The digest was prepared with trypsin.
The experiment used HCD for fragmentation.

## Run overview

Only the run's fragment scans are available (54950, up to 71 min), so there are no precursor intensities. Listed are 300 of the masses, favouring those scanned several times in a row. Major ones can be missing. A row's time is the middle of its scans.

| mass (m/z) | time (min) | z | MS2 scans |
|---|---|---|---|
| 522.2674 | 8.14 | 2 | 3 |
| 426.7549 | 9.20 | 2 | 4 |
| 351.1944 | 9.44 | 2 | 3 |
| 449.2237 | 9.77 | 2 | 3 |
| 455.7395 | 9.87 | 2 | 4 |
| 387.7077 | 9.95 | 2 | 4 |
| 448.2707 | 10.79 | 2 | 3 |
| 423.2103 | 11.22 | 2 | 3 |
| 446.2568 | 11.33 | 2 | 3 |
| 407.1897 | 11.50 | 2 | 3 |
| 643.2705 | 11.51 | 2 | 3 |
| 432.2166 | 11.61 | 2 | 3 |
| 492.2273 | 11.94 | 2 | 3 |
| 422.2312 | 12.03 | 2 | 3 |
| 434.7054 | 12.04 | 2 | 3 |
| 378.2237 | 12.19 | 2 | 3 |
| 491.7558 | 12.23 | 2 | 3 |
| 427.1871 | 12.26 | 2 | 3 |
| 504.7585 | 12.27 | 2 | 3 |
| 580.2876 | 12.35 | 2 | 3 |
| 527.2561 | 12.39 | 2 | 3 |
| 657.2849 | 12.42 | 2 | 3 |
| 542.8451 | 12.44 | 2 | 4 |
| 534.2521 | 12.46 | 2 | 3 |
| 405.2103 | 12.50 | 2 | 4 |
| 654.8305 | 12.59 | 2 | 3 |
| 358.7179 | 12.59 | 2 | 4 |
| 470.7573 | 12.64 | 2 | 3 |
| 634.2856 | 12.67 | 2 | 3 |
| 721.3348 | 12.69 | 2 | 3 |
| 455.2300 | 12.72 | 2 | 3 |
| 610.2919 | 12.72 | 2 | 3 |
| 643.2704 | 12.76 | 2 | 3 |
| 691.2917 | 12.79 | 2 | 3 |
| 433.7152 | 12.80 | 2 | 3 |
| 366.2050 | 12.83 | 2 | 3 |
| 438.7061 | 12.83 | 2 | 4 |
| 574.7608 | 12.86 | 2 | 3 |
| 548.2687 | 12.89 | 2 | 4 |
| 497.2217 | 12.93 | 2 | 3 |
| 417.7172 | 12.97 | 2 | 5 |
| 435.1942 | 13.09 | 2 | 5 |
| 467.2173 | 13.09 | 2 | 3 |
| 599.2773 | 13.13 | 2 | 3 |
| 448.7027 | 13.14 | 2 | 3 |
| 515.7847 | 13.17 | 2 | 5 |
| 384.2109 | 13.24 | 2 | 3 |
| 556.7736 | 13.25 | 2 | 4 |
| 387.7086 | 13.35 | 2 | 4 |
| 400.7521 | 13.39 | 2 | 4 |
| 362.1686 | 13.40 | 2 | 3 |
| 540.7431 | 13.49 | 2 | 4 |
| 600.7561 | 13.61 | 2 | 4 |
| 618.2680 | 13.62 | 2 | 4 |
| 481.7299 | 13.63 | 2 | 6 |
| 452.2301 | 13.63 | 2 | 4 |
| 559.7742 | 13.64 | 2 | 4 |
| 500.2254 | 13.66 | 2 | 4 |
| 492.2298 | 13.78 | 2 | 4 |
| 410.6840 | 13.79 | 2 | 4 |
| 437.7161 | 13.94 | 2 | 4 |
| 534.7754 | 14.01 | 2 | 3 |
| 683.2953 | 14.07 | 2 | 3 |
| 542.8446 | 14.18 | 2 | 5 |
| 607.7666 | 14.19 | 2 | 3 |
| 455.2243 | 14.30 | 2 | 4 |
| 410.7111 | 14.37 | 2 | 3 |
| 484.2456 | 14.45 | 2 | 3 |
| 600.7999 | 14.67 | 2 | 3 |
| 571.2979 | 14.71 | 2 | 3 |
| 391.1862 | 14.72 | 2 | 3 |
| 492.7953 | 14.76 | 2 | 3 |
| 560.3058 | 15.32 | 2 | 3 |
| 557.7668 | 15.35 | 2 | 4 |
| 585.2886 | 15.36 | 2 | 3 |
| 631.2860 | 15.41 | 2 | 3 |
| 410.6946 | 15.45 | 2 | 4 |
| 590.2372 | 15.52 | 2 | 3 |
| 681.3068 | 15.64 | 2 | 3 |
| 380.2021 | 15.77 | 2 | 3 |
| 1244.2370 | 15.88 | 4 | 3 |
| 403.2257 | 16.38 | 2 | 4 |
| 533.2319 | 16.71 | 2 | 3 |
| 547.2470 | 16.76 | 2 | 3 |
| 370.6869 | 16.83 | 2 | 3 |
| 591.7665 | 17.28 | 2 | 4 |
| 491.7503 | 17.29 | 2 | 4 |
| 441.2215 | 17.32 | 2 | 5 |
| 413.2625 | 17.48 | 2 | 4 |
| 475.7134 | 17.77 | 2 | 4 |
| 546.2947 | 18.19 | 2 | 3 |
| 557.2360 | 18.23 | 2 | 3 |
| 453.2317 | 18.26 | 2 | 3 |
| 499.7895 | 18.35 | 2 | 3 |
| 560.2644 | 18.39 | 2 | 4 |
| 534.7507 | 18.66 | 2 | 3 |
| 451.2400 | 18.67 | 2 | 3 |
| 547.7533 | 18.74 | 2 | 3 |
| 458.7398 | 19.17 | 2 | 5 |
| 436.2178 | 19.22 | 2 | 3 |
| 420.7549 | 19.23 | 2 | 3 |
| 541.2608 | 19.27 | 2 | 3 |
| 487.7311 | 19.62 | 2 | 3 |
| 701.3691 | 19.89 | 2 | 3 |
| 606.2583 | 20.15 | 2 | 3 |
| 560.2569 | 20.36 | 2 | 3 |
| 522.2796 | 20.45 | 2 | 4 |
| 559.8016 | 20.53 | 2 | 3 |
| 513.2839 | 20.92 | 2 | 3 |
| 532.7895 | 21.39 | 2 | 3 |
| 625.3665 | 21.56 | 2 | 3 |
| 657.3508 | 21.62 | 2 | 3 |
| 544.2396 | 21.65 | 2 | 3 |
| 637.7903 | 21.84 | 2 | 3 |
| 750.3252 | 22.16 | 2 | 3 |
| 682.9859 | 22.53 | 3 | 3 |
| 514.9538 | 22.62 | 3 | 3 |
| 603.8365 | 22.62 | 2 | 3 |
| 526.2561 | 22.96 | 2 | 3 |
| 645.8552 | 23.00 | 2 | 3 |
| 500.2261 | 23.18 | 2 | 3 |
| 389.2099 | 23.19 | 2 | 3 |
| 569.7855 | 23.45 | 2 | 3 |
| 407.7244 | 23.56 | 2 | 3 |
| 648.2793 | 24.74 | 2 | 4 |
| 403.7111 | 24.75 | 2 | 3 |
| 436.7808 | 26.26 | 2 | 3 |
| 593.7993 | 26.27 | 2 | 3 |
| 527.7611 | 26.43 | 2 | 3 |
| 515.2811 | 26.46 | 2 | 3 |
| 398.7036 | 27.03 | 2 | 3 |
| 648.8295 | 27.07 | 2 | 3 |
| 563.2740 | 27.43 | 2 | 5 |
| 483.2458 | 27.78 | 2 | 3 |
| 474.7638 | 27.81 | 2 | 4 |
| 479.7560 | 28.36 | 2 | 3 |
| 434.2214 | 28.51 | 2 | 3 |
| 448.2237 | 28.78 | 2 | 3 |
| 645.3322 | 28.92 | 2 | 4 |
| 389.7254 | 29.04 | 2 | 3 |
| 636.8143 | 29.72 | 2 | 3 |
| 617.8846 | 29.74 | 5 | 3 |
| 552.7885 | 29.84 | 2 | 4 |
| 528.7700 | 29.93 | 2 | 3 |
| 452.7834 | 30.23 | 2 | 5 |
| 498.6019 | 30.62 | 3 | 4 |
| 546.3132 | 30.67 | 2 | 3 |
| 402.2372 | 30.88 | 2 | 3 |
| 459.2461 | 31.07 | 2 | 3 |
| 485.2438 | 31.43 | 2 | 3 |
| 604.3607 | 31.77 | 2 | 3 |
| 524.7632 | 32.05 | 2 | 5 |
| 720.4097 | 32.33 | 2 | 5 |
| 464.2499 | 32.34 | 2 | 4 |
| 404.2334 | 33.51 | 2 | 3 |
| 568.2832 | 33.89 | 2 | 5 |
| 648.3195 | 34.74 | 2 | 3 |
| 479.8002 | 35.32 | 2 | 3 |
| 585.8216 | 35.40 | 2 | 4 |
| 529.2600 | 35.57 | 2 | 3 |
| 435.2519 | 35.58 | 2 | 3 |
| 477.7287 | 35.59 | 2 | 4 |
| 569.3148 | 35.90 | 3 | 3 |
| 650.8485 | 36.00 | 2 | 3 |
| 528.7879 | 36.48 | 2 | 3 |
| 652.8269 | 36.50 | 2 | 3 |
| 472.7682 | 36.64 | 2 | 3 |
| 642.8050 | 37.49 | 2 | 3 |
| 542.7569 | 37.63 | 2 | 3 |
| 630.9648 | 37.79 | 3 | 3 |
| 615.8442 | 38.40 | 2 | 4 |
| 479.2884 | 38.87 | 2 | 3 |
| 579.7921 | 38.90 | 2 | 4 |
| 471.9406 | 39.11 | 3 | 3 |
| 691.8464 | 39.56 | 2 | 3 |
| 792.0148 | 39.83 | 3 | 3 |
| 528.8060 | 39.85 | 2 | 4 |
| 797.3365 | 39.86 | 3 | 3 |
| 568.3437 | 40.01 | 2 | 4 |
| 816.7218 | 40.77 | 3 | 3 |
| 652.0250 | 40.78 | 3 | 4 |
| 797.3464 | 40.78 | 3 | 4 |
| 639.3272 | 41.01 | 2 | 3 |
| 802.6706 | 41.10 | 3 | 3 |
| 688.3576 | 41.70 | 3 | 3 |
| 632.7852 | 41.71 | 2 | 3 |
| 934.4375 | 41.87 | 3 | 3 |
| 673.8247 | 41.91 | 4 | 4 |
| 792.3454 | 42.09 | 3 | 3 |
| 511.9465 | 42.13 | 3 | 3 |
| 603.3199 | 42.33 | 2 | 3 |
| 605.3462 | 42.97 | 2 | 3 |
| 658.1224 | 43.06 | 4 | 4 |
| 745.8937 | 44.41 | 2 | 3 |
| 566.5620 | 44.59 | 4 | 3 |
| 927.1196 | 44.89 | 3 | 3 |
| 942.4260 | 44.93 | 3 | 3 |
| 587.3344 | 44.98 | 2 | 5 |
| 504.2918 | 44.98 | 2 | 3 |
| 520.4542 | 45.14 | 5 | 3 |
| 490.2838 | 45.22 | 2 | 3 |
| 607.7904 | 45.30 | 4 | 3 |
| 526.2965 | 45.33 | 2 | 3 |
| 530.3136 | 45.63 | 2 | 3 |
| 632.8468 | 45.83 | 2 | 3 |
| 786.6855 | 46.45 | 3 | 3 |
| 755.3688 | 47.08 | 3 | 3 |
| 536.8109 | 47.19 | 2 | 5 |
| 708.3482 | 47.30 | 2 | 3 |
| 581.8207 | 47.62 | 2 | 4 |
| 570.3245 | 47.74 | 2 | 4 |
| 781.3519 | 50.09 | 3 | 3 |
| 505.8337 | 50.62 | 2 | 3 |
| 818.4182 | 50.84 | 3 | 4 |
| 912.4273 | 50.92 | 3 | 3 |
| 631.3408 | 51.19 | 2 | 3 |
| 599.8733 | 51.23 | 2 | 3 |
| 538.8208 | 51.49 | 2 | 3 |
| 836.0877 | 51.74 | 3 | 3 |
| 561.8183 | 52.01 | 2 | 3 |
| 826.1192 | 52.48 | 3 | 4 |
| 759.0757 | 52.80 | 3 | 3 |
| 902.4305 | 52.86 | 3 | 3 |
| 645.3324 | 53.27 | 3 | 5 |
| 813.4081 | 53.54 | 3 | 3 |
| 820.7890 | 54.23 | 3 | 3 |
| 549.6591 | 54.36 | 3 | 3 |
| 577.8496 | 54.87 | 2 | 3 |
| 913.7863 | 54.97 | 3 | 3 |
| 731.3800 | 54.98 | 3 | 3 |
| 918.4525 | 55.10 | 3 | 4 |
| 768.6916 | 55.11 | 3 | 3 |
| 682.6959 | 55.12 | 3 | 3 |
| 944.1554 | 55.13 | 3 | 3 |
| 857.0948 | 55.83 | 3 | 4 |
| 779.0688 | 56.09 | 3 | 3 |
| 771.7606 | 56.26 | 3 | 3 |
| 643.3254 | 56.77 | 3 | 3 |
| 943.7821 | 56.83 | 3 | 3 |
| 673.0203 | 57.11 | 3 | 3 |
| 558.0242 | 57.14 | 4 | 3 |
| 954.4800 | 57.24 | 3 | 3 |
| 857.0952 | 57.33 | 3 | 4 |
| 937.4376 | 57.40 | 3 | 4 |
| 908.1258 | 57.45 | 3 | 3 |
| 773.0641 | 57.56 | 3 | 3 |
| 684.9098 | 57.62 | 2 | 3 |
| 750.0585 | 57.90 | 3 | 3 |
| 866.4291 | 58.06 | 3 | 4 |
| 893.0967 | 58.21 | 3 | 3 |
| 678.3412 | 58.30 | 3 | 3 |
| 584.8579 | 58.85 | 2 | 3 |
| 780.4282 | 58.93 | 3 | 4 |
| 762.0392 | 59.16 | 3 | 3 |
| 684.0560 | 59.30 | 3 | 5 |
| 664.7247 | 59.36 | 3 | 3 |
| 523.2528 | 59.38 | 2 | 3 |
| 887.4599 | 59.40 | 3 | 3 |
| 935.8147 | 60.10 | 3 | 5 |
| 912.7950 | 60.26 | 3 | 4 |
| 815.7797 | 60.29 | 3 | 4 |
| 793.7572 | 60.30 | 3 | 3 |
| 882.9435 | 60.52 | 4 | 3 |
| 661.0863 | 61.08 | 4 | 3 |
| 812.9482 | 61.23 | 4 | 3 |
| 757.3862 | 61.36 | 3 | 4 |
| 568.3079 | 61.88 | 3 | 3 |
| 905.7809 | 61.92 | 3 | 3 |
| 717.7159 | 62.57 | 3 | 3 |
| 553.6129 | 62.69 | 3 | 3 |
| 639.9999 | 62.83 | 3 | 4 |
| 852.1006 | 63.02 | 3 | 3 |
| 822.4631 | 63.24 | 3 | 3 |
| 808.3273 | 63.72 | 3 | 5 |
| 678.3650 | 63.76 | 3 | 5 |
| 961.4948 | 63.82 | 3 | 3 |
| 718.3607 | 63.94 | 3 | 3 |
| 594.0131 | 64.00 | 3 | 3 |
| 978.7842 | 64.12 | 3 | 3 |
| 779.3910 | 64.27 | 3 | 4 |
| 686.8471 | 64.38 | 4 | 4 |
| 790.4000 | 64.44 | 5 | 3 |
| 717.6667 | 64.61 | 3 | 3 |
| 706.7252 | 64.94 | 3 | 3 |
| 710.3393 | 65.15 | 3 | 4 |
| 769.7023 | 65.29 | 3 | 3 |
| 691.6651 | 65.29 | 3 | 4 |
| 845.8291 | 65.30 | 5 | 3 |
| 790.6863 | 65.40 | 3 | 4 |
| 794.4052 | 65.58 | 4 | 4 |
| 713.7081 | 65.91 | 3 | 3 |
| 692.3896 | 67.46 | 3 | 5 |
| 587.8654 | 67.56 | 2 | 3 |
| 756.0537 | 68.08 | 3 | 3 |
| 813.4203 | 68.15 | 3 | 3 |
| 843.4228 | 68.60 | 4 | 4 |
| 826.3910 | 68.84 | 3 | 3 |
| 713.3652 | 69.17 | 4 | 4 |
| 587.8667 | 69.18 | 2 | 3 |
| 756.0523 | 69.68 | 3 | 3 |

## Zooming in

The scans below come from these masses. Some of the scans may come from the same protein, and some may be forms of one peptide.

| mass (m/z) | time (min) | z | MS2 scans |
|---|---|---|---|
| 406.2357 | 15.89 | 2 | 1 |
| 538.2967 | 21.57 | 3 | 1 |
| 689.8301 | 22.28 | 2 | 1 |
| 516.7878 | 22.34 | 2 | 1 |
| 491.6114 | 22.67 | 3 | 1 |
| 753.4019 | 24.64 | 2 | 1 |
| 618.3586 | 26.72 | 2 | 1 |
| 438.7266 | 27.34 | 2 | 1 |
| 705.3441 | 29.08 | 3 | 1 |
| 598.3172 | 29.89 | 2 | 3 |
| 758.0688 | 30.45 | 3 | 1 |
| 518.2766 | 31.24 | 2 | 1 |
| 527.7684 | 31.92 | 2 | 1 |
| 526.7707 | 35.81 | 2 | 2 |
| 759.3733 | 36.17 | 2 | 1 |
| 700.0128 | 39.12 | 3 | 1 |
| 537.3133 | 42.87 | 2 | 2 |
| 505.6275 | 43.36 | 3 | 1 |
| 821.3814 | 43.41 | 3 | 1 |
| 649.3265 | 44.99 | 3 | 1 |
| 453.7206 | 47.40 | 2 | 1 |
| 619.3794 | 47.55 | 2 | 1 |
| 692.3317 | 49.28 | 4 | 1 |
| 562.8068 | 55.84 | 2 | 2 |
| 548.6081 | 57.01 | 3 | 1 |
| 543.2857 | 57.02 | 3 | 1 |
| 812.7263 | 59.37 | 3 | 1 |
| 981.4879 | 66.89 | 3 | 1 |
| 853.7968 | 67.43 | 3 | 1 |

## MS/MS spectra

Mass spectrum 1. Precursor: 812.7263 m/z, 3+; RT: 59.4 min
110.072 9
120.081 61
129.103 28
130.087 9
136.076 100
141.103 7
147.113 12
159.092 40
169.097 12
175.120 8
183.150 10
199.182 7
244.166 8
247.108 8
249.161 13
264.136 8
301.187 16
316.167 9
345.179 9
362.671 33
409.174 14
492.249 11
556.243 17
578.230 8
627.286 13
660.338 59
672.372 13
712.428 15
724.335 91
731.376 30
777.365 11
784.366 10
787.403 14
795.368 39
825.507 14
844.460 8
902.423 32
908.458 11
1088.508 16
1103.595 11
Leading candidate: KLDELILYDNMWDDGNSLGPK (confidence 0.99)
Explained peaks: 129.103 (y1-H2O); 130.087 (y1-NH3); 136.076 (imm(Y)); 147.113 (y1); 159.092 (imm(W)); 244.166 (y2); 301.187 (y3); 672.372 (y7); 712.428 (b6); 787.403 (y8); 825.507 (b7); 902.423 (y9); 1088.508 (y10); 1103.595 (b9)

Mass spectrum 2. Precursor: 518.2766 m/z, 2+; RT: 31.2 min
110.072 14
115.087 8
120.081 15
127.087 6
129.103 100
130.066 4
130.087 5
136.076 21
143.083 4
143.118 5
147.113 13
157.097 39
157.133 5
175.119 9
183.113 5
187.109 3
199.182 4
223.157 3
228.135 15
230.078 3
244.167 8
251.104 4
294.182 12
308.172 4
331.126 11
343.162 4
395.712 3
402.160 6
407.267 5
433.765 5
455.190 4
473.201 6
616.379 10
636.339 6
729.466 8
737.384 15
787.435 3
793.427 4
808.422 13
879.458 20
Leading candidate: GVAATNDIFK (confidence 0.99)
Explained peaks: 115.087 (int(AA-CO)); 120.081 (imm(F)); 129.103 (a2); 130.087 (y1-NH3); 143.083 (int(AA)); 147.113 (y1); 157.097 (b2); 228.135 (b3); 230.078 (int(ND)); 294.182 (y2); 331.126 (int(TND)); 343.162 (int(NDI)); 395.712 (y7-H2O++); 402.160 (int(ATND)); 407.267 (y3); 636.339 (y5); 737.384 (y6); 808.422 (y7); 879.458 (y8)

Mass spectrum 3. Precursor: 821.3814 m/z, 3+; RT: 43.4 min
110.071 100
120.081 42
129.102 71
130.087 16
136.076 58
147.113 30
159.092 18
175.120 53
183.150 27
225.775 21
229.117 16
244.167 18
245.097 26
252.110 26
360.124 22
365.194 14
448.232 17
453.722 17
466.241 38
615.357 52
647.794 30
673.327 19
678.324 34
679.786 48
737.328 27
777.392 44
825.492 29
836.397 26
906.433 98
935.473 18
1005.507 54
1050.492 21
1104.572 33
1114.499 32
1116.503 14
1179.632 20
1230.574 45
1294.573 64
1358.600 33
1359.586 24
Leading candidate: HNITPDVEVVPM[Oxidation]DYVNTAM[Oxidation]ER (confidence 0.99)
Explained peaks: 110.071 (imm(H)); 136.076 (imm(Y)); 175.120 (y1); 229.117 (int(VE)); 245.097 (int(PM[Oxidation])); 252.110 (b2); 360.124 (int(PM[Oxidation]D)); 365.194 (b3); 448.232 (b4-H2O); 453.722 (b8++); 466.241 (b4); 647.794 (y11-CH4SO++); 673.327 (y6-CH4SO); 678.324 (b6); 679.786 (y11++); 737.328 (y6); 777.392 (b7); 836.397 (y7); 906.433 (b8); 1005.507 (b9); 1050.492 (y9-CH4SO); 1104.572 (b10); 1294.573 (y11-CH4SO)

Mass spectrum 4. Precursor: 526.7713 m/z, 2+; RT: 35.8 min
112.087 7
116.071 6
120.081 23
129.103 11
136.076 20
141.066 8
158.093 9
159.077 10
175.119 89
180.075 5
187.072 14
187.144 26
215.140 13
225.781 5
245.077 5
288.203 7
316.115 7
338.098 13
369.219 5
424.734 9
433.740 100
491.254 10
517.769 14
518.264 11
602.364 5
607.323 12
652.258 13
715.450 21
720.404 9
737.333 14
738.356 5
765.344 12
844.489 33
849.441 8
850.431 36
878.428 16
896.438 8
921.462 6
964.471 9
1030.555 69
Leading candidate: RM[Oxidation]M[Oxidation]NSLLR (confidence 0.85)
Explained peaks: 112.087 (imm(R-NH3)); 158.093 (y1-NH3); 175.119 (y1); 288.203 (y2); 517.769 (precursor-H2O++); 518.264 (precursor-NH3++); 602.364 (y5); 652.258 (b5); 765.344 (b6); 850.431 (a7); 878.428 (b7); 896.438 (y7)

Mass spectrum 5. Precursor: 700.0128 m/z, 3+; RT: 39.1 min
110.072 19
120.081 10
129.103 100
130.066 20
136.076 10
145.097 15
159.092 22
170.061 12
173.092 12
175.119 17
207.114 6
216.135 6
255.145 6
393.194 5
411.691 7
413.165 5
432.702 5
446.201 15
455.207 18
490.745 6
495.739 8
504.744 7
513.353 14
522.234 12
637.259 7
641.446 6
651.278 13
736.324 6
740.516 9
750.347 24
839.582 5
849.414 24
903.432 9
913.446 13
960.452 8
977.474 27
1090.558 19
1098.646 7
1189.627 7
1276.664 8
Leading candidate: GSKPEADHSVIQVVEESMR (confidence 0.99)
Explained peaks: 110.072 (imm(H)); 175.119 (y1); 216.135 (int(SK)); 255.145 (b3-H2O); 393.194 (y3); 411.691 (b8++); 413.165 (int(PEAD)); 446.201 (b9-H2O++); 455.207 (b9++); 495.739 (b10-H2O++); 504.744 (b10++); 522.234 (y4); 637.259 (int(PEADHS)); 651.278 (y5); 750.347 (y6); 849.414 (y7); 913.446 (y16++); 960.452 (y8-NH3); 977.474 (y8); 1090.558 (y9); 1189.627 (y10); 1276.664 (y11)

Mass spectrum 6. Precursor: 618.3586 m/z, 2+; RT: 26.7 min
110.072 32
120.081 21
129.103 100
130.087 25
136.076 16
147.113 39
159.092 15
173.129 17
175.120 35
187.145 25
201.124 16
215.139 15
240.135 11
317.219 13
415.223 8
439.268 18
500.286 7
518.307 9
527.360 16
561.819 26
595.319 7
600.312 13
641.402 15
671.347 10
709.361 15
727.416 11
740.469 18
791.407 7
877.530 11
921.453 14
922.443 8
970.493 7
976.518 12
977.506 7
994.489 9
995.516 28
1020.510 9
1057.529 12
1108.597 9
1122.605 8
Leading candidate: ISGTHVNPLGLK (confidence 0.99)
Explained peaks: 110.072 (imm(H)); 129.103 (y1-H2O); 130.087 (y1-NH3); 147.113 (y1); 173.129 (a2); 201.124 (b2); 240.135 (b3-H2O); 317.219 (y3); 439.268 (y8++); 518.307 (y10++); 527.360 (y5); 561.819 (y11++); 595.319 (b6); 641.402 (y6); 709.361 (b7); 740.469 (y7); 877.530 (y8); 976.518 (b10)

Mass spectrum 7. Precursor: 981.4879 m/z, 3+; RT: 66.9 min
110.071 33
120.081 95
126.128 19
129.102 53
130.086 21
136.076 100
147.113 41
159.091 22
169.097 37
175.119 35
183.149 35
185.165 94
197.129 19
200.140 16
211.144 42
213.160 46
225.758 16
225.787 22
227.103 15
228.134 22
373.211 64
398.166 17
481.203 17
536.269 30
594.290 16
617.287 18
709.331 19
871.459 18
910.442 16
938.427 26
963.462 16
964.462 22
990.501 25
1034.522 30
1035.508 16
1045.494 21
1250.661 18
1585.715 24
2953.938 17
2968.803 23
Leading candidate: VIENANVIMATYEDPLLGDVQVYPEK, carrying a sodium ion in place of a proton (+21.982 Da) at an undetermined site (confidence 0.40)
Explained peaks: 129.102 (y1-H2O); 130.086 (y1-NH3); 136.076 (imm(Y)); 147.113 (y1); 185.165 (a2); 213.160 (b2); 373.211 (y3); 536.269 (y4); 1034.522 (y9); 1045.494 (y18++); 1585.715 (b14)

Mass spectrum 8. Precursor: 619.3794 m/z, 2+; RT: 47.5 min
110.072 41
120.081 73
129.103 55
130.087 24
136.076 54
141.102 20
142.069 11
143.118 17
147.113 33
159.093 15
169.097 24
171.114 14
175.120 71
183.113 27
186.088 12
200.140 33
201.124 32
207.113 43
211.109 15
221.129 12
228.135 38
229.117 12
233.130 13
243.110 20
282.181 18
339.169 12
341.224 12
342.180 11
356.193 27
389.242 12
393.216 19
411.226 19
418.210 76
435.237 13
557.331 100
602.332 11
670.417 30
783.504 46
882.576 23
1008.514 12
Leading candidate: LNQVLLPALEK (confidence 0.50) or LNQVLIPALEK (confidence 0.50)
Explained peaks (first sequence): 129.103 (y1-H2O); 130.087 (y1-NH3); 147.113 (y1); 200.140 (a2); 211.109 (b2-NH3); 228.135 (b2); 282.181 (int(LPA)); 339.169 (b3-NH3); 342.180 (int(NQV)); 356.193 (b3); 389.242 (y3); 411.226 (int(PALE)); 557.331 (y5); 670.417 (y6); 783.504 (y7); 882.576 (y8)

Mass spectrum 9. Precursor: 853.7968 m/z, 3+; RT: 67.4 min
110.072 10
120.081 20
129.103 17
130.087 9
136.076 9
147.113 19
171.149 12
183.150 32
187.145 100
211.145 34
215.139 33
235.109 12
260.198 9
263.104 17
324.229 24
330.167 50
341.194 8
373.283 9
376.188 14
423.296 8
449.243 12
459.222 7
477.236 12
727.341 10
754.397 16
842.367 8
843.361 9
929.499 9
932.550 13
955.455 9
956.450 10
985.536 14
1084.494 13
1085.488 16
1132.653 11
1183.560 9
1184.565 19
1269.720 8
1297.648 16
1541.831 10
Leading candidate: TLDFILDTVSANHSLGPYLELLK (confidence 0.99)
Explained peaks: 110.072 (imm(H)); 120.081 (imm(F)); 129.103 (y1-H2O); 130.087 (y1-NH3); 136.076 (imm(Y)); 147.113 (y1); 187.145 (y3++); 215.139 (b2); 235.109 (int(DF-CO)); 260.198 (y2); 263.104 (int(DF)); 330.167 (b3); 373.283 (y3); 376.188 (int(LDF)); 449.243 (a4); 459.222 (b4-H2O); 477.236 (b4); 932.550 (y8); 985.536 (y18++); 1269.720 (y11); 1541.831 (y14)

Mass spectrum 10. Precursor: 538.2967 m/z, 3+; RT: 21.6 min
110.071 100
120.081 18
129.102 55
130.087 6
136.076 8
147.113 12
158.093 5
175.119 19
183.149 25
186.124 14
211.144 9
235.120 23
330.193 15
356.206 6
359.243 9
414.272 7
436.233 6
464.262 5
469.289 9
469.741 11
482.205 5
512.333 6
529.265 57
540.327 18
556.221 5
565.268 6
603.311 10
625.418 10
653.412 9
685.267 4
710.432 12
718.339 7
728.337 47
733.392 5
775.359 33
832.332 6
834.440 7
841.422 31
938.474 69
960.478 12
Leading candidate: RAQLALGKGDEDLAR (confidence 0.99)
Explained peaks: 158.093 (y1-NH3); 175.119 (y1); 356.206 (b3); 359.243 (y3); 469.289 (b4); 512.333 (a5); 540.327 (b5); 603.311 (y5); 625.418 (a6); 653.412 (b6); 710.432 (b7); 718.339 (y6); 775.359 (y7); 960.478 (y9)
Another precursor seems to contribute: HPIYENFR, charge 2, m/z 538.27; its peaks: 235.120 (b2); 436.233 (y3); 728.337 (y5); 841.422 (y6); 938.474 (y7)

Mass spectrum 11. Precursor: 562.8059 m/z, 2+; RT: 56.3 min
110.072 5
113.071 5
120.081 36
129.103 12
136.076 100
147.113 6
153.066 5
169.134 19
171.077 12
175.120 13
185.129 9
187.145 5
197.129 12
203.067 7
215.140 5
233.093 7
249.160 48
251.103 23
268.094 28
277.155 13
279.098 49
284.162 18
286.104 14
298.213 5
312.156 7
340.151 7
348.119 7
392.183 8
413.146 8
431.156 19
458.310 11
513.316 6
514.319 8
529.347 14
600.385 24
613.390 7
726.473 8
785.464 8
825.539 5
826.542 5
Leading candidate: [Gln->pyro-Glu]-QDIGQAAGLLR (confidence 0.90)
Explained peaks: 175.120 (y1); 312.156 (a3); 340.151 (b3); 458.310 (y4); 529.347 (y5); 600.385 (y6); 785.464 (y8)

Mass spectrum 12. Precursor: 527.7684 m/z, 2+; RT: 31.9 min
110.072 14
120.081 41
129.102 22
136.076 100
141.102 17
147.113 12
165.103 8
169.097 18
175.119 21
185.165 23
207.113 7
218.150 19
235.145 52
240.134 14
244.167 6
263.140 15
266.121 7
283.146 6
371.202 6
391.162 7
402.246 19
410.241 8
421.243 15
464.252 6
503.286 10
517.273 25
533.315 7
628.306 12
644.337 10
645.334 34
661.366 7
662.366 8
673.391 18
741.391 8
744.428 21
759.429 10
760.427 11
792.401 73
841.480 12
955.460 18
Leading candidate: VYFQDLNR (confidence 0.99)
Explained peaks: 120.081 (imm(F)); 136.076 (imm(Y)); 175.119 (y1); 235.145 (a2); 263.140 (b2); 391.162 (int(FQD)); 402.246 (y3); 517.273 (y4); 628.306 (y5-NH3); 645.334 (y5); 792.401 (y6); 955.460 (y7)

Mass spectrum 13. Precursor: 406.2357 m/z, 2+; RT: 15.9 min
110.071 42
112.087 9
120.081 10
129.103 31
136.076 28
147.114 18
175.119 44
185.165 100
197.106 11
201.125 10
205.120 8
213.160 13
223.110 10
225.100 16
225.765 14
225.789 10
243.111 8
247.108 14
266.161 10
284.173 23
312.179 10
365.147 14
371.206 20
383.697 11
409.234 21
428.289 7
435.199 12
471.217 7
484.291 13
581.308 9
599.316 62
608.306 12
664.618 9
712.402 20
Leading candidate: VIDISHK (confidence 0.98)
Explained peaks: 110.071 (imm(H)); 129.103 (y1-H2O); 147.114 (y1); 185.165 (a2); 197.106 (int(SH-CO)); 201.125 (int(IS)); 213.160 (b2); 225.100 (int(SH)); 266.161 (y2-H2O); 284.173 (y2); 371.206 (y3); 484.291 (y4); 581.308 (y5-H2O); 599.316 (y5); 712.402 (y6)

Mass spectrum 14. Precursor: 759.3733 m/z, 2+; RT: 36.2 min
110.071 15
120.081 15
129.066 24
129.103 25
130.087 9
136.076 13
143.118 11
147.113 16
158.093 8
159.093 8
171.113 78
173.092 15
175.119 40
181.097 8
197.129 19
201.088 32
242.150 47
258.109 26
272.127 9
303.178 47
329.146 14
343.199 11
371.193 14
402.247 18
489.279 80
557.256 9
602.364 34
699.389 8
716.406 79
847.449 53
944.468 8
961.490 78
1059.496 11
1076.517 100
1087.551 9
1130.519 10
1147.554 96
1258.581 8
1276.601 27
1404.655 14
Leading candidate: LGAEADNM[Oxidation]NIAVGAR (confidence 0.99)
Explained peaks: 129.066 (int(GA)); 143.118 (a2); 158.093 (y1-NH3); 171.113 (b2); 173.092 (int(AE-CO)); 175.119 (y1); 201.088 (int(AE)); 242.150 (b3); 258.109 (int(GAE)); 272.127 (int(AEA)); 303.178 (y3); 329.146 (int(GAEA)); 343.199 (a4); 371.193 (b4); 402.247 (y4); 557.256 (b6); 847.449 (y8); 944.468 (y9-NH3); 961.490 (y9); 1059.496 (y10-NH3); 1076.517 (y10); 1130.519 (y11-NH3); 1147.554 (y11); 1258.581 (y12-H2O); 1276.601 (y12); 1404.655 (y14)

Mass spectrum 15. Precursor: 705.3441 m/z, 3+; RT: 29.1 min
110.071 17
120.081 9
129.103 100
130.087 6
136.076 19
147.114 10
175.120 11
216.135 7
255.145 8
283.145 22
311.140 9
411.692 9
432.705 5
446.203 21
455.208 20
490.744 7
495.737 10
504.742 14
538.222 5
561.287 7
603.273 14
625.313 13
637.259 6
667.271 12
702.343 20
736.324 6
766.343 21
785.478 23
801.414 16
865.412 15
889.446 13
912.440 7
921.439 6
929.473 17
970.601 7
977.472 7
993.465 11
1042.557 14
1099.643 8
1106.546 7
Compared with scan 5, this peptide measures about 15.99 Da heavier. Recurring here: that scan's b8++, b9++, b10++ and y1. Shifted by that mass: that scan's y4 to 538.222, y5 to 667.271, y6 to 766.343, y7 to 865.412, y8 to 993.465.
Leading candidate: GSKPEADHSVIQVVEESM[Oxidation]R (confidence 0.99)
Explained peaks: 110.071 (imm(H)); 175.120 (y1); 255.145 (b3-H2O); 411.692 (b8++); 446.203 (b9-H2O++); 455.208 (b9++); 495.737 (b10-H2O++); 504.742 (b10++); 538.222 (y4); 561.287 (b11++); 603.273 (y5-CH4SO); 625.313 (b12++); 637.259 (int(PEADHS)); 667.271 (y5); 702.343 (y6-CH4SO); 766.343 (y6); 801.414 (y7-CH4SO); 865.412 (y7); 889.446 (y16-CH4SO++); 912.440 (y16-H2O++); 921.439 (y16++); 929.473 (y8-CH4SO); 993.465 (y8); 1042.557 (y9-CH4SO); 1106.546 (y9)

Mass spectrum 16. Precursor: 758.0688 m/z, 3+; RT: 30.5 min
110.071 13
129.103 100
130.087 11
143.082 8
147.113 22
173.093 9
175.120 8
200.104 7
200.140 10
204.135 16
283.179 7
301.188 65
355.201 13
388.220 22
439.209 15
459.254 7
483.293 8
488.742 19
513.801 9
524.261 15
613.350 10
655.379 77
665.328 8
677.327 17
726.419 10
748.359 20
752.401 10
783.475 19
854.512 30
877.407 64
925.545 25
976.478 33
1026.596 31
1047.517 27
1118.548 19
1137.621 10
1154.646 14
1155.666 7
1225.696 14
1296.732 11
Leading candidate: KSQDFAAEVAAQTAAKPVASPGK (confidence 0.99)
Explained peaks: 129.103 (y1-H2O); 130.087 (y1-NH3); 143.082 (int(AA)); 147.113 (y1); 173.093 (int(TA)); 200.104 (int(AQ)); 200.140 (int(AK)); 204.135 (y2); 283.179 (y3-H2O); 301.188 (y3); 355.201 (int(PVAS)); 388.220 (y4); 439.209 (b8++); 459.254 (y5); 488.742 (b9++); 513.801 (y11++); 524.261 (b10++); 613.350 (y13++); 655.379 (y7); 665.328 (b13-H2O++); 677.327 (b6); 748.359 (b7); 752.401 (precursor-NH3+++); 783.475 (y8); 854.512 (y9); 877.407 (b8); 925.545 (y10); 976.478 (b9); 1026.596 (y11); 1047.517 (b10); 1118.548 (b11); 1137.621 (y12-NH3); 1154.646 (y12); 1225.696 (y13); 1296.732 (y14)

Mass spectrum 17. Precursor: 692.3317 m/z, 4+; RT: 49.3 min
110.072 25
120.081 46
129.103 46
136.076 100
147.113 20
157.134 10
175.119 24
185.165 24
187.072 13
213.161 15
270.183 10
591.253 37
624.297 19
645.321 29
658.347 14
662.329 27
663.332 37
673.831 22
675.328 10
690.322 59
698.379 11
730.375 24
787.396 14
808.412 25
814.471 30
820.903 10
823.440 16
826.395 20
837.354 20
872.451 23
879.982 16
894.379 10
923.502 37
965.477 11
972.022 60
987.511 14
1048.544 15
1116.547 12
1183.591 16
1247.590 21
Leading candidate: DRDGFVM[Oxidation]GEGAGVLVMESLEHAM[Oxidation]KR (confidence 0.99)
Explained peaks: 110.072 (imm(H)); 120.081 (imm(F)); 175.119 (y1); 185.165 (int(VL-CO)); 187.072 (int(GE)); 213.161 (int(VL)); 270.183 (int(GVL)); 591.253 (b5); 624.297 (y10++); 658.347 (y5); 662.329 (a6); 673.831 (y11++); 690.322 (b6); 698.379 (y12-CH4SO++); 730.375 (y12++); 787.396 (y6); 808.412 (y14++); 837.354 (b7); 872.451 (y16++); 894.379 (b8); 923.502 (y8-CH4SO); 965.477 (y18++); 987.511 (y8); 1116.547 (y9); 1183.591 (y10-CH4SO); 1247.590 (y10)

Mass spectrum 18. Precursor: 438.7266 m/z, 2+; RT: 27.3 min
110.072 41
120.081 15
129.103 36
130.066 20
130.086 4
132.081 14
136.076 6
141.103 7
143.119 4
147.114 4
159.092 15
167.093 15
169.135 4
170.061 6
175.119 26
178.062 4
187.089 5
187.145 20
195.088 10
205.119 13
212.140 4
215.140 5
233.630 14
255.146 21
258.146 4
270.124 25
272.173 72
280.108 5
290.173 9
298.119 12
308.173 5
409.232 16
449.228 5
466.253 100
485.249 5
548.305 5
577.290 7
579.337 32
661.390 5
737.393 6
Leading candidate: [Gln->pyro-Glu]-QWIGHPR (confidence 0.99)
Explained peaks: 110.072 (imm(H)); 159.092 (imm(W)); 167.093 (int(GH-CO)); 175.119 (y1); 195.088 (int(GH)); 233.630 (y4++); 255.146 (y2-NH3); 270.124 (a2); 272.173 (y2); 280.108 (b2-H2O); 290.173 (y5++); 298.119 (b2); 308.173 (int(IGH)); 409.232 (y3); 449.228 (y4-NH3); 466.253 (y4); 579.337 (y5)

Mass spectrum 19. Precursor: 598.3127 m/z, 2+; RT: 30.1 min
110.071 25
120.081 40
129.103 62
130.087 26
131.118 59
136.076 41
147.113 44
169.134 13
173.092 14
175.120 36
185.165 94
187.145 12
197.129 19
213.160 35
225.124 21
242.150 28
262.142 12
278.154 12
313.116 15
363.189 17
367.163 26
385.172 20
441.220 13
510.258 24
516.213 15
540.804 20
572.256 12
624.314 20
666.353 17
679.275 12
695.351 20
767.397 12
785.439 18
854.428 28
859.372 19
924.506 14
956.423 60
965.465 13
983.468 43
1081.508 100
Leading candidate: IVESTGVFTDK (confidence 0.99)
Explained peaks: 120.081 (imm(F)); 129.103 (y1-H2O); 130.087 (y1-NH3); 147.113 (y1); 185.165 (a2); 213.160 (b2); 262.142 (y2); 363.189 (y3); 510.258 (y4); 666.353 (y6); 767.397 (y7); 854.428 (y8); 965.465 (y9-H2O); 983.468 (y9)

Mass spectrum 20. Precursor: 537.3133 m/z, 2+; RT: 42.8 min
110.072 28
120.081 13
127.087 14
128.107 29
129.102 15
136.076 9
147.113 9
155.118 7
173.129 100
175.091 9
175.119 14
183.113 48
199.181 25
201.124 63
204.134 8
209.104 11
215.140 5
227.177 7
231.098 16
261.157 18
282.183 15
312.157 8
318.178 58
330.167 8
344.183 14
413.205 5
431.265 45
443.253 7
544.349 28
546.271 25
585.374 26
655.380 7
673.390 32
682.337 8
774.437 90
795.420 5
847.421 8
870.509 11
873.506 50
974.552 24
Leading candidate: VTVTEILGGGK (confidence 0.99)
Explained peaks: 129.102 (y1-H2O); 147.113 (y1); 173.129 (a2); 183.113 (b2-H2O); 199.181 (int(IL-CO)); 201.124 (b2); 204.134 (y2); 227.177 (int(IL)); 231.098 (int(TE)); 261.157 (y3); 282.183 (b3-H2O); 312.157 (int(VTE-H2O)); 318.178 (y4); 330.167 (int(VTE)); 344.183 (int(TEI)); 431.265 (y5); 443.253 (int(VTEI)); 544.349 (y6); 655.380 (y7-H2O); 673.390 (y7); 774.437 (y8); 873.506 (y9); 974.552 (y10)

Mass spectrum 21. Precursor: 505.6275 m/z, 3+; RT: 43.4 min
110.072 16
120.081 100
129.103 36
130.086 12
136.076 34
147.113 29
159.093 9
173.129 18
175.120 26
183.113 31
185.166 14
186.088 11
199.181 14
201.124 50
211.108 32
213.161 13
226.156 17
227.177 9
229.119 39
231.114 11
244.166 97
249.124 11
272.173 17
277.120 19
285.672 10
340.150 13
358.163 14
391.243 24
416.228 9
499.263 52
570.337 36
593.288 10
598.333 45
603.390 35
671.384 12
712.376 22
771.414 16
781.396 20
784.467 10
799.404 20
Leading candidate: ARDVGVNSIVLFPK (confidence 0.99)
Explained peaks: 120.081 (imm(F)); 129.103 (y1-H2O); 130.086 (y1-NH3); 147.113 (y1); 173.129 (int(SI-CO)); 183.113 (int(SI-H2O)); 185.166 (int(IV-CO)); 201.124 (int(SI)); 213.161 (int(IV)); 226.156 (y2-H2O); 244.166 (y2); 499.263 (b5); 570.337 (a6); 598.333 (b6); 603.390 (y5); 712.376 (b7); 771.414 (a8); 781.396 (b8-H2O); 799.404 (b8)

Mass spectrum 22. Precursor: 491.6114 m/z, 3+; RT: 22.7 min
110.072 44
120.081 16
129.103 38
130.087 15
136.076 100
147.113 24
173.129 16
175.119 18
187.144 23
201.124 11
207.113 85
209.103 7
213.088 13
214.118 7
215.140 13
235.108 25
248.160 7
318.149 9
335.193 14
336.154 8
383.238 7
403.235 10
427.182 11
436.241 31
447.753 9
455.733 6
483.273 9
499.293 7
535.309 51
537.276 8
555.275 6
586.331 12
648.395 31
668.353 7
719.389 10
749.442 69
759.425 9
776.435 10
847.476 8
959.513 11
Leading candidate: KPDVDIATHIHVK (confidence 0.90)
Explained peaks: 110.072 (imm(H)); 129.103 (y1-H2O); 130.087 (y1-NH3); 147.113 (y1); 383.238 (y3); 403.235 (y7++); 537.276 (b10-NH3++); 555.275 (b5); 668.353 (b6)

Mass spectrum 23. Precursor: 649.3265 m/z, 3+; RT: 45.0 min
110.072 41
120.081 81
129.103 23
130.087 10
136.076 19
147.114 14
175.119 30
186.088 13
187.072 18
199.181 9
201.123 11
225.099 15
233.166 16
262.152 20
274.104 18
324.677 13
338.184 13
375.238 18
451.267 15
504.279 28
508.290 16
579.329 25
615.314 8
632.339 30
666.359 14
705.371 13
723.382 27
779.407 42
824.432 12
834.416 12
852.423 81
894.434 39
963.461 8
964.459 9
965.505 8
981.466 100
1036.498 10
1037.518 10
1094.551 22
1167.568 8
Leading candidate: HSLLGASGEISDFQEISR (confidence 0.99)
Explained peaks: 110.072 (imm(H)); 120.081 (imm(F)); 175.119 (y1); 187.072 (int(GE)); 201.123 (int(SL)); 225.099 (b2); 262.152 (y2); 274.104 (int(SGE)); 324.677 (b7-H2O++); 338.184 (b3); 375.238 (y3); 451.267 (b4); 504.279 (y4); 508.290 (b5); 579.329 (b6); 615.314 (y5-NH3); 632.339 (y5); 666.359 (b7); 705.371 (b8-H2O); 723.382 (b8); 779.407 (y6); 824.432 (a9); 834.416 (b9-H2O); 852.423 (b9); 894.434 (y7); 963.461 (y8-H2O); 964.459 (y8-H2O isotope); 965.505 (b10); 981.466 (y8); 1094.551 (y9); 1167.568 (b12)

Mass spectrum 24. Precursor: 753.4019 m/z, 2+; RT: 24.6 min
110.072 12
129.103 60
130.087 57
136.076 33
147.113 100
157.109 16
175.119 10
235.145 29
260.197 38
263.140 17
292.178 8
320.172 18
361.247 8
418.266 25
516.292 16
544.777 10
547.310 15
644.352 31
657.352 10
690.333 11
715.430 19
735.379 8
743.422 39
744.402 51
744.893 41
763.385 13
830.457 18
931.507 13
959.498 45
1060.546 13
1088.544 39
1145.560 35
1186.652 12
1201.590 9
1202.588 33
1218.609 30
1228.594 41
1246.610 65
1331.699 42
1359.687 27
Leading candidate: RYPVQVSEEGTIK (confidence 0.99)
Explained peaks: 129.103 (y1-H2O); 130.087 (y1-NH3); 136.076 (imm(Y)); 147.113 (y1); 260.197 (y2); 292.178 (a2); 320.172 (b2); 361.247 (y3); 418.266 (y4); 516.292 (b4); 544.777 (b9++); 547.310 (y5); 644.352 (b5); 715.430 (a6); 743.422 (b6); 744.402 (precursor-H2O++); 744.893 (precursor-NH3++); 763.385 (y7); 830.457 (b7); 931.507 (a8); 959.498 (b8); 1060.546 (a9); 1088.544 (b9); 1145.560 (b10); 1218.609 (a11); 1228.594 (b11-H2O); 1246.610 (b11); 1331.699 (y12-H2O); 1359.687 (b12)

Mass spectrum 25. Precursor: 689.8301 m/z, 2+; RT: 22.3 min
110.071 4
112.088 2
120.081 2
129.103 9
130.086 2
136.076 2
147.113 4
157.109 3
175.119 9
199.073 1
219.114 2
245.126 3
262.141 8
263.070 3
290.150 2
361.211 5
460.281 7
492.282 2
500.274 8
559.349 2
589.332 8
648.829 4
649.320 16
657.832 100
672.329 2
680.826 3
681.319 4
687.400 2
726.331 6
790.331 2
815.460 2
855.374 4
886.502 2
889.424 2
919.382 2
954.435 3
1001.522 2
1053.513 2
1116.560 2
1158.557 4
Leading candidate: RGGAWM[Oxidation]DEVVSR (confidence 0.90)
Explained peaks: 112.088 (imm(R-NH3)); 157.109 (y1-H2O); 175.119 (y1); 245.126 (y2-NH3); 589.332 (y5); 657.832 (precursor-CH4SO++); 680.826 (precursor-H2O++); 681.319 (precursor-NH3++); 726.331 (b7-CH4SO); 790.331 (b7); 855.374 (b8-CH4SO); 919.382 (b8); 1053.513 (b10-CH4SO); 1158.557 (y11-CH4SO)
Another precursor seems to contribute: M[Oxidation]DDDAQQVVVDK, charge 2, m/z 689.81; its peaks: 147.113 (y1); 262.141 (y2); 263.070 (b2); 361.211 (y3); 460.281 (y4); 559.349 (y5); 687.400 (y6); 815.460 (y7); 886.502 (y8); 1001.522 (y9); 1116.560 (y10)

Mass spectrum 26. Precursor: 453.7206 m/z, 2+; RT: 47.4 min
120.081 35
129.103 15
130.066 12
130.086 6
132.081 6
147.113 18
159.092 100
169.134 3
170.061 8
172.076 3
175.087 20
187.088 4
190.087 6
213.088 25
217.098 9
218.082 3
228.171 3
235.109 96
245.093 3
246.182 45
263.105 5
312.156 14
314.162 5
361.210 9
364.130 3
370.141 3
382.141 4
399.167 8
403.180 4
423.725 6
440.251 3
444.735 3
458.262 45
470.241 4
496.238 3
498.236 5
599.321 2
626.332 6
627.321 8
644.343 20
Leading candidate: DFWPDVK (confidence 0.99)
Explained peaks: 120.081 (imm(F)); 129.103 (y1-H2O); 130.086 (y1-NH3); 147.113 (y1); 159.092 (imm(W)); 213.088 (int(PD)); 228.171 (y2-H2O); 235.109 (a2); 245.093 (b2-H2O); 246.182 (y2); 263.105 (b2); 312.156 (int(PDV)); 314.162 (y5-NH3++); 361.210 (y3); 399.167 (int(WPD)); 440.251 (y4-H2O); 458.262 (y4); 498.236 (int(WPDV)); 626.332 (y5-H2O); 627.321 (y5-NH3); 644.343 (y5)

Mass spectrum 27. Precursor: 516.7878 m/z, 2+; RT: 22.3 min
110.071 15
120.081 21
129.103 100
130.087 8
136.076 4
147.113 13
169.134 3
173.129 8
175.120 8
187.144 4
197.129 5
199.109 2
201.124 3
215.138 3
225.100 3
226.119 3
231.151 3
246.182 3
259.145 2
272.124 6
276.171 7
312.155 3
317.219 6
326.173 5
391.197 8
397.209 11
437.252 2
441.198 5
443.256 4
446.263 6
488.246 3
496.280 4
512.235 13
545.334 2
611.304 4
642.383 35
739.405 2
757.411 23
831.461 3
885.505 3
Leading candidate: FKDPVEAVK (confidence 0.99)
Explained peaks: 120.081 (imm(F)); 129.103 (y1-H2O); 130.087 (y1-NH3); 147.113 (y1); 246.182 (y2); 259.145 (b2-NH3); 276.171 (b2); 312.155 (int(DPV)); 317.219 (y3); 326.173 (int(PVE)); 391.197 (b3); 397.209 (int(PVEA)); 441.198 (int(DPVE)); 443.256 (y8++); 446.263 (y4); 488.246 (b4); 496.280 (int(PVEAV)); 545.334 (y5); 642.383 (y6); 739.405 (y7-H2O); 757.411 (y7); 885.505 (y8)

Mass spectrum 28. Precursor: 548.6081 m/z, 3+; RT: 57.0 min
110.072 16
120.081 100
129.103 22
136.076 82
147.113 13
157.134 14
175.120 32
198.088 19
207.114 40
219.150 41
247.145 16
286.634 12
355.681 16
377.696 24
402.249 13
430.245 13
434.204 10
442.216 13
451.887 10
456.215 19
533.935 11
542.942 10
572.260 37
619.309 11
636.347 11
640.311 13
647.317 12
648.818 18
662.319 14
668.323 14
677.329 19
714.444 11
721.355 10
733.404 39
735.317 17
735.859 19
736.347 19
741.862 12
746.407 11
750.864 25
Leading candidate: VFTPSVIEPSFGIGR plus a calcium ion in place of two protons (+37.947 Da), site not determined (confidence 0.40)
Explained peaks: 120.081 (imm(F)); 175.120 (y1); 219.150 (a2); 247.145 (b2); 402.249 (y4); 636.347 (y6); 640.311 (y12-NH3++); 648.818 (y12++); 733.404 (y7)

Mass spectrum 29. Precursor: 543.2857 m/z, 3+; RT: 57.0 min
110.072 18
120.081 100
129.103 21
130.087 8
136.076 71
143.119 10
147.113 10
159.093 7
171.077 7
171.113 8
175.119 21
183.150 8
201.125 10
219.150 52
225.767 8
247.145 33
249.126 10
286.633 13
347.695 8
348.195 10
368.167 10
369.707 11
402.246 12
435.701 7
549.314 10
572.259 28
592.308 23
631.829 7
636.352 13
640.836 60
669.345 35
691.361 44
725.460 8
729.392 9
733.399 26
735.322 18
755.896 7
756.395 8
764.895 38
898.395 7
Leading candidate: VFTPSVIEPSFGIGR, carrying a sodium ion in place of a proton (+21.982 Da) at an undetermined site (confidence 0.90)
Explained peaks: 120.081 (imm(F)); 143.119 (int(GI-CO)); 171.113 (int(GI)); 175.119 (y1); 219.150 (a2); 247.145 (b2); 249.126 (int(FT)); 348.195 (b3); 402.246 (y4); 549.314 (y5); 592.308 (y11++); 631.829 (y12-H2O++); 636.352 (y6); 640.836 (y12++); 691.361 (y13++); 733.399 (y7); 755.896 (y14-H2O++); 756.395 (y14-H2O++ isotope); 764.895 (y14++)

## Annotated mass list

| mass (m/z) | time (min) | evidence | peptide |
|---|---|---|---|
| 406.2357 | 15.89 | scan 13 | VIDISHK |
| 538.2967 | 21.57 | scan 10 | RAQLALGKGDEDLAR |
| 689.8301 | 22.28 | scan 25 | RGGAWM[Oxidation]DEVVSR |
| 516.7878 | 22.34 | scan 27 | FKDPVEAVK |
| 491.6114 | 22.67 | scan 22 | KPDVDIATHIHVK |
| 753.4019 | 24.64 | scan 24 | RYPVQVSEEGTIK |
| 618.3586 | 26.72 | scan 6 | ISGTHVNPLGLK |
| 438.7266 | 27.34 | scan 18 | [Gln->pyro-Glu]-QWIGHPR |
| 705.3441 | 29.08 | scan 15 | GSKPEADHSVIQVVEESM[Oxidation]R |
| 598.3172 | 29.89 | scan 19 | IVESTGVFTDK |
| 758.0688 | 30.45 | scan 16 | KSQDFAAEVAAQTAAKPVASPGK |
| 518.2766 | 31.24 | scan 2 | GVAATNDIFK |
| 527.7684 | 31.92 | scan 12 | VYFQDLNR |
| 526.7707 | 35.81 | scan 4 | RM[Oxidation]M[Oxidation]NSLLR |
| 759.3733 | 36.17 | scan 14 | LGAEADNM[Oxidation]NIAVGAR |
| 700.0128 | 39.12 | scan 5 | GSKPEADHSVIQVVEESMR |
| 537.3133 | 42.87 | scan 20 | VTVTEILGGGK |
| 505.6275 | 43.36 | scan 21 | ARDVGVNSIVLFPK |
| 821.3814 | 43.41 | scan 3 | HNITPDVEVVPM[Oxidation]DYVNTAM[Oxidation]ER |
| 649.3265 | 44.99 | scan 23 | HSLLGASGEISDFQEISR |
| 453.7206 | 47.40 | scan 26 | DFWPDVK |
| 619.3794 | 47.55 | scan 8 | LNQVLLPALEK (I or L uncertain) |
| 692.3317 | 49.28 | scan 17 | DRDGFVM[Oxidation]GEGAGVLVMESLEHAM[Oxidation]KR |
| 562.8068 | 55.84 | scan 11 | [Gln->pyro-Glu]-QDIGQAAGLLR |
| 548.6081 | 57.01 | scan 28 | VFTPSVIEPSFGIGR and a calcium ion in place of two protons (+37.947 Da), position not fixed by the fragments (only a guess) |
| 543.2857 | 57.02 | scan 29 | VFTPSVIEPSFGIGR + a sodium ion in place of a proton (+21.982 Da) (site open) |
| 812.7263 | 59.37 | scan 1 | KLDELILYDNMWDDGNSLGPK |
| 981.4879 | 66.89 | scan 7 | VIENANVIMATYEDPLLGDVQVYPEK with a sodium ion in place of a proton (+21.982 Da) (unlocalised) (only a guess) |
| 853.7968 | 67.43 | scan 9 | TLDFILDTVSANHSLGPYLELLK |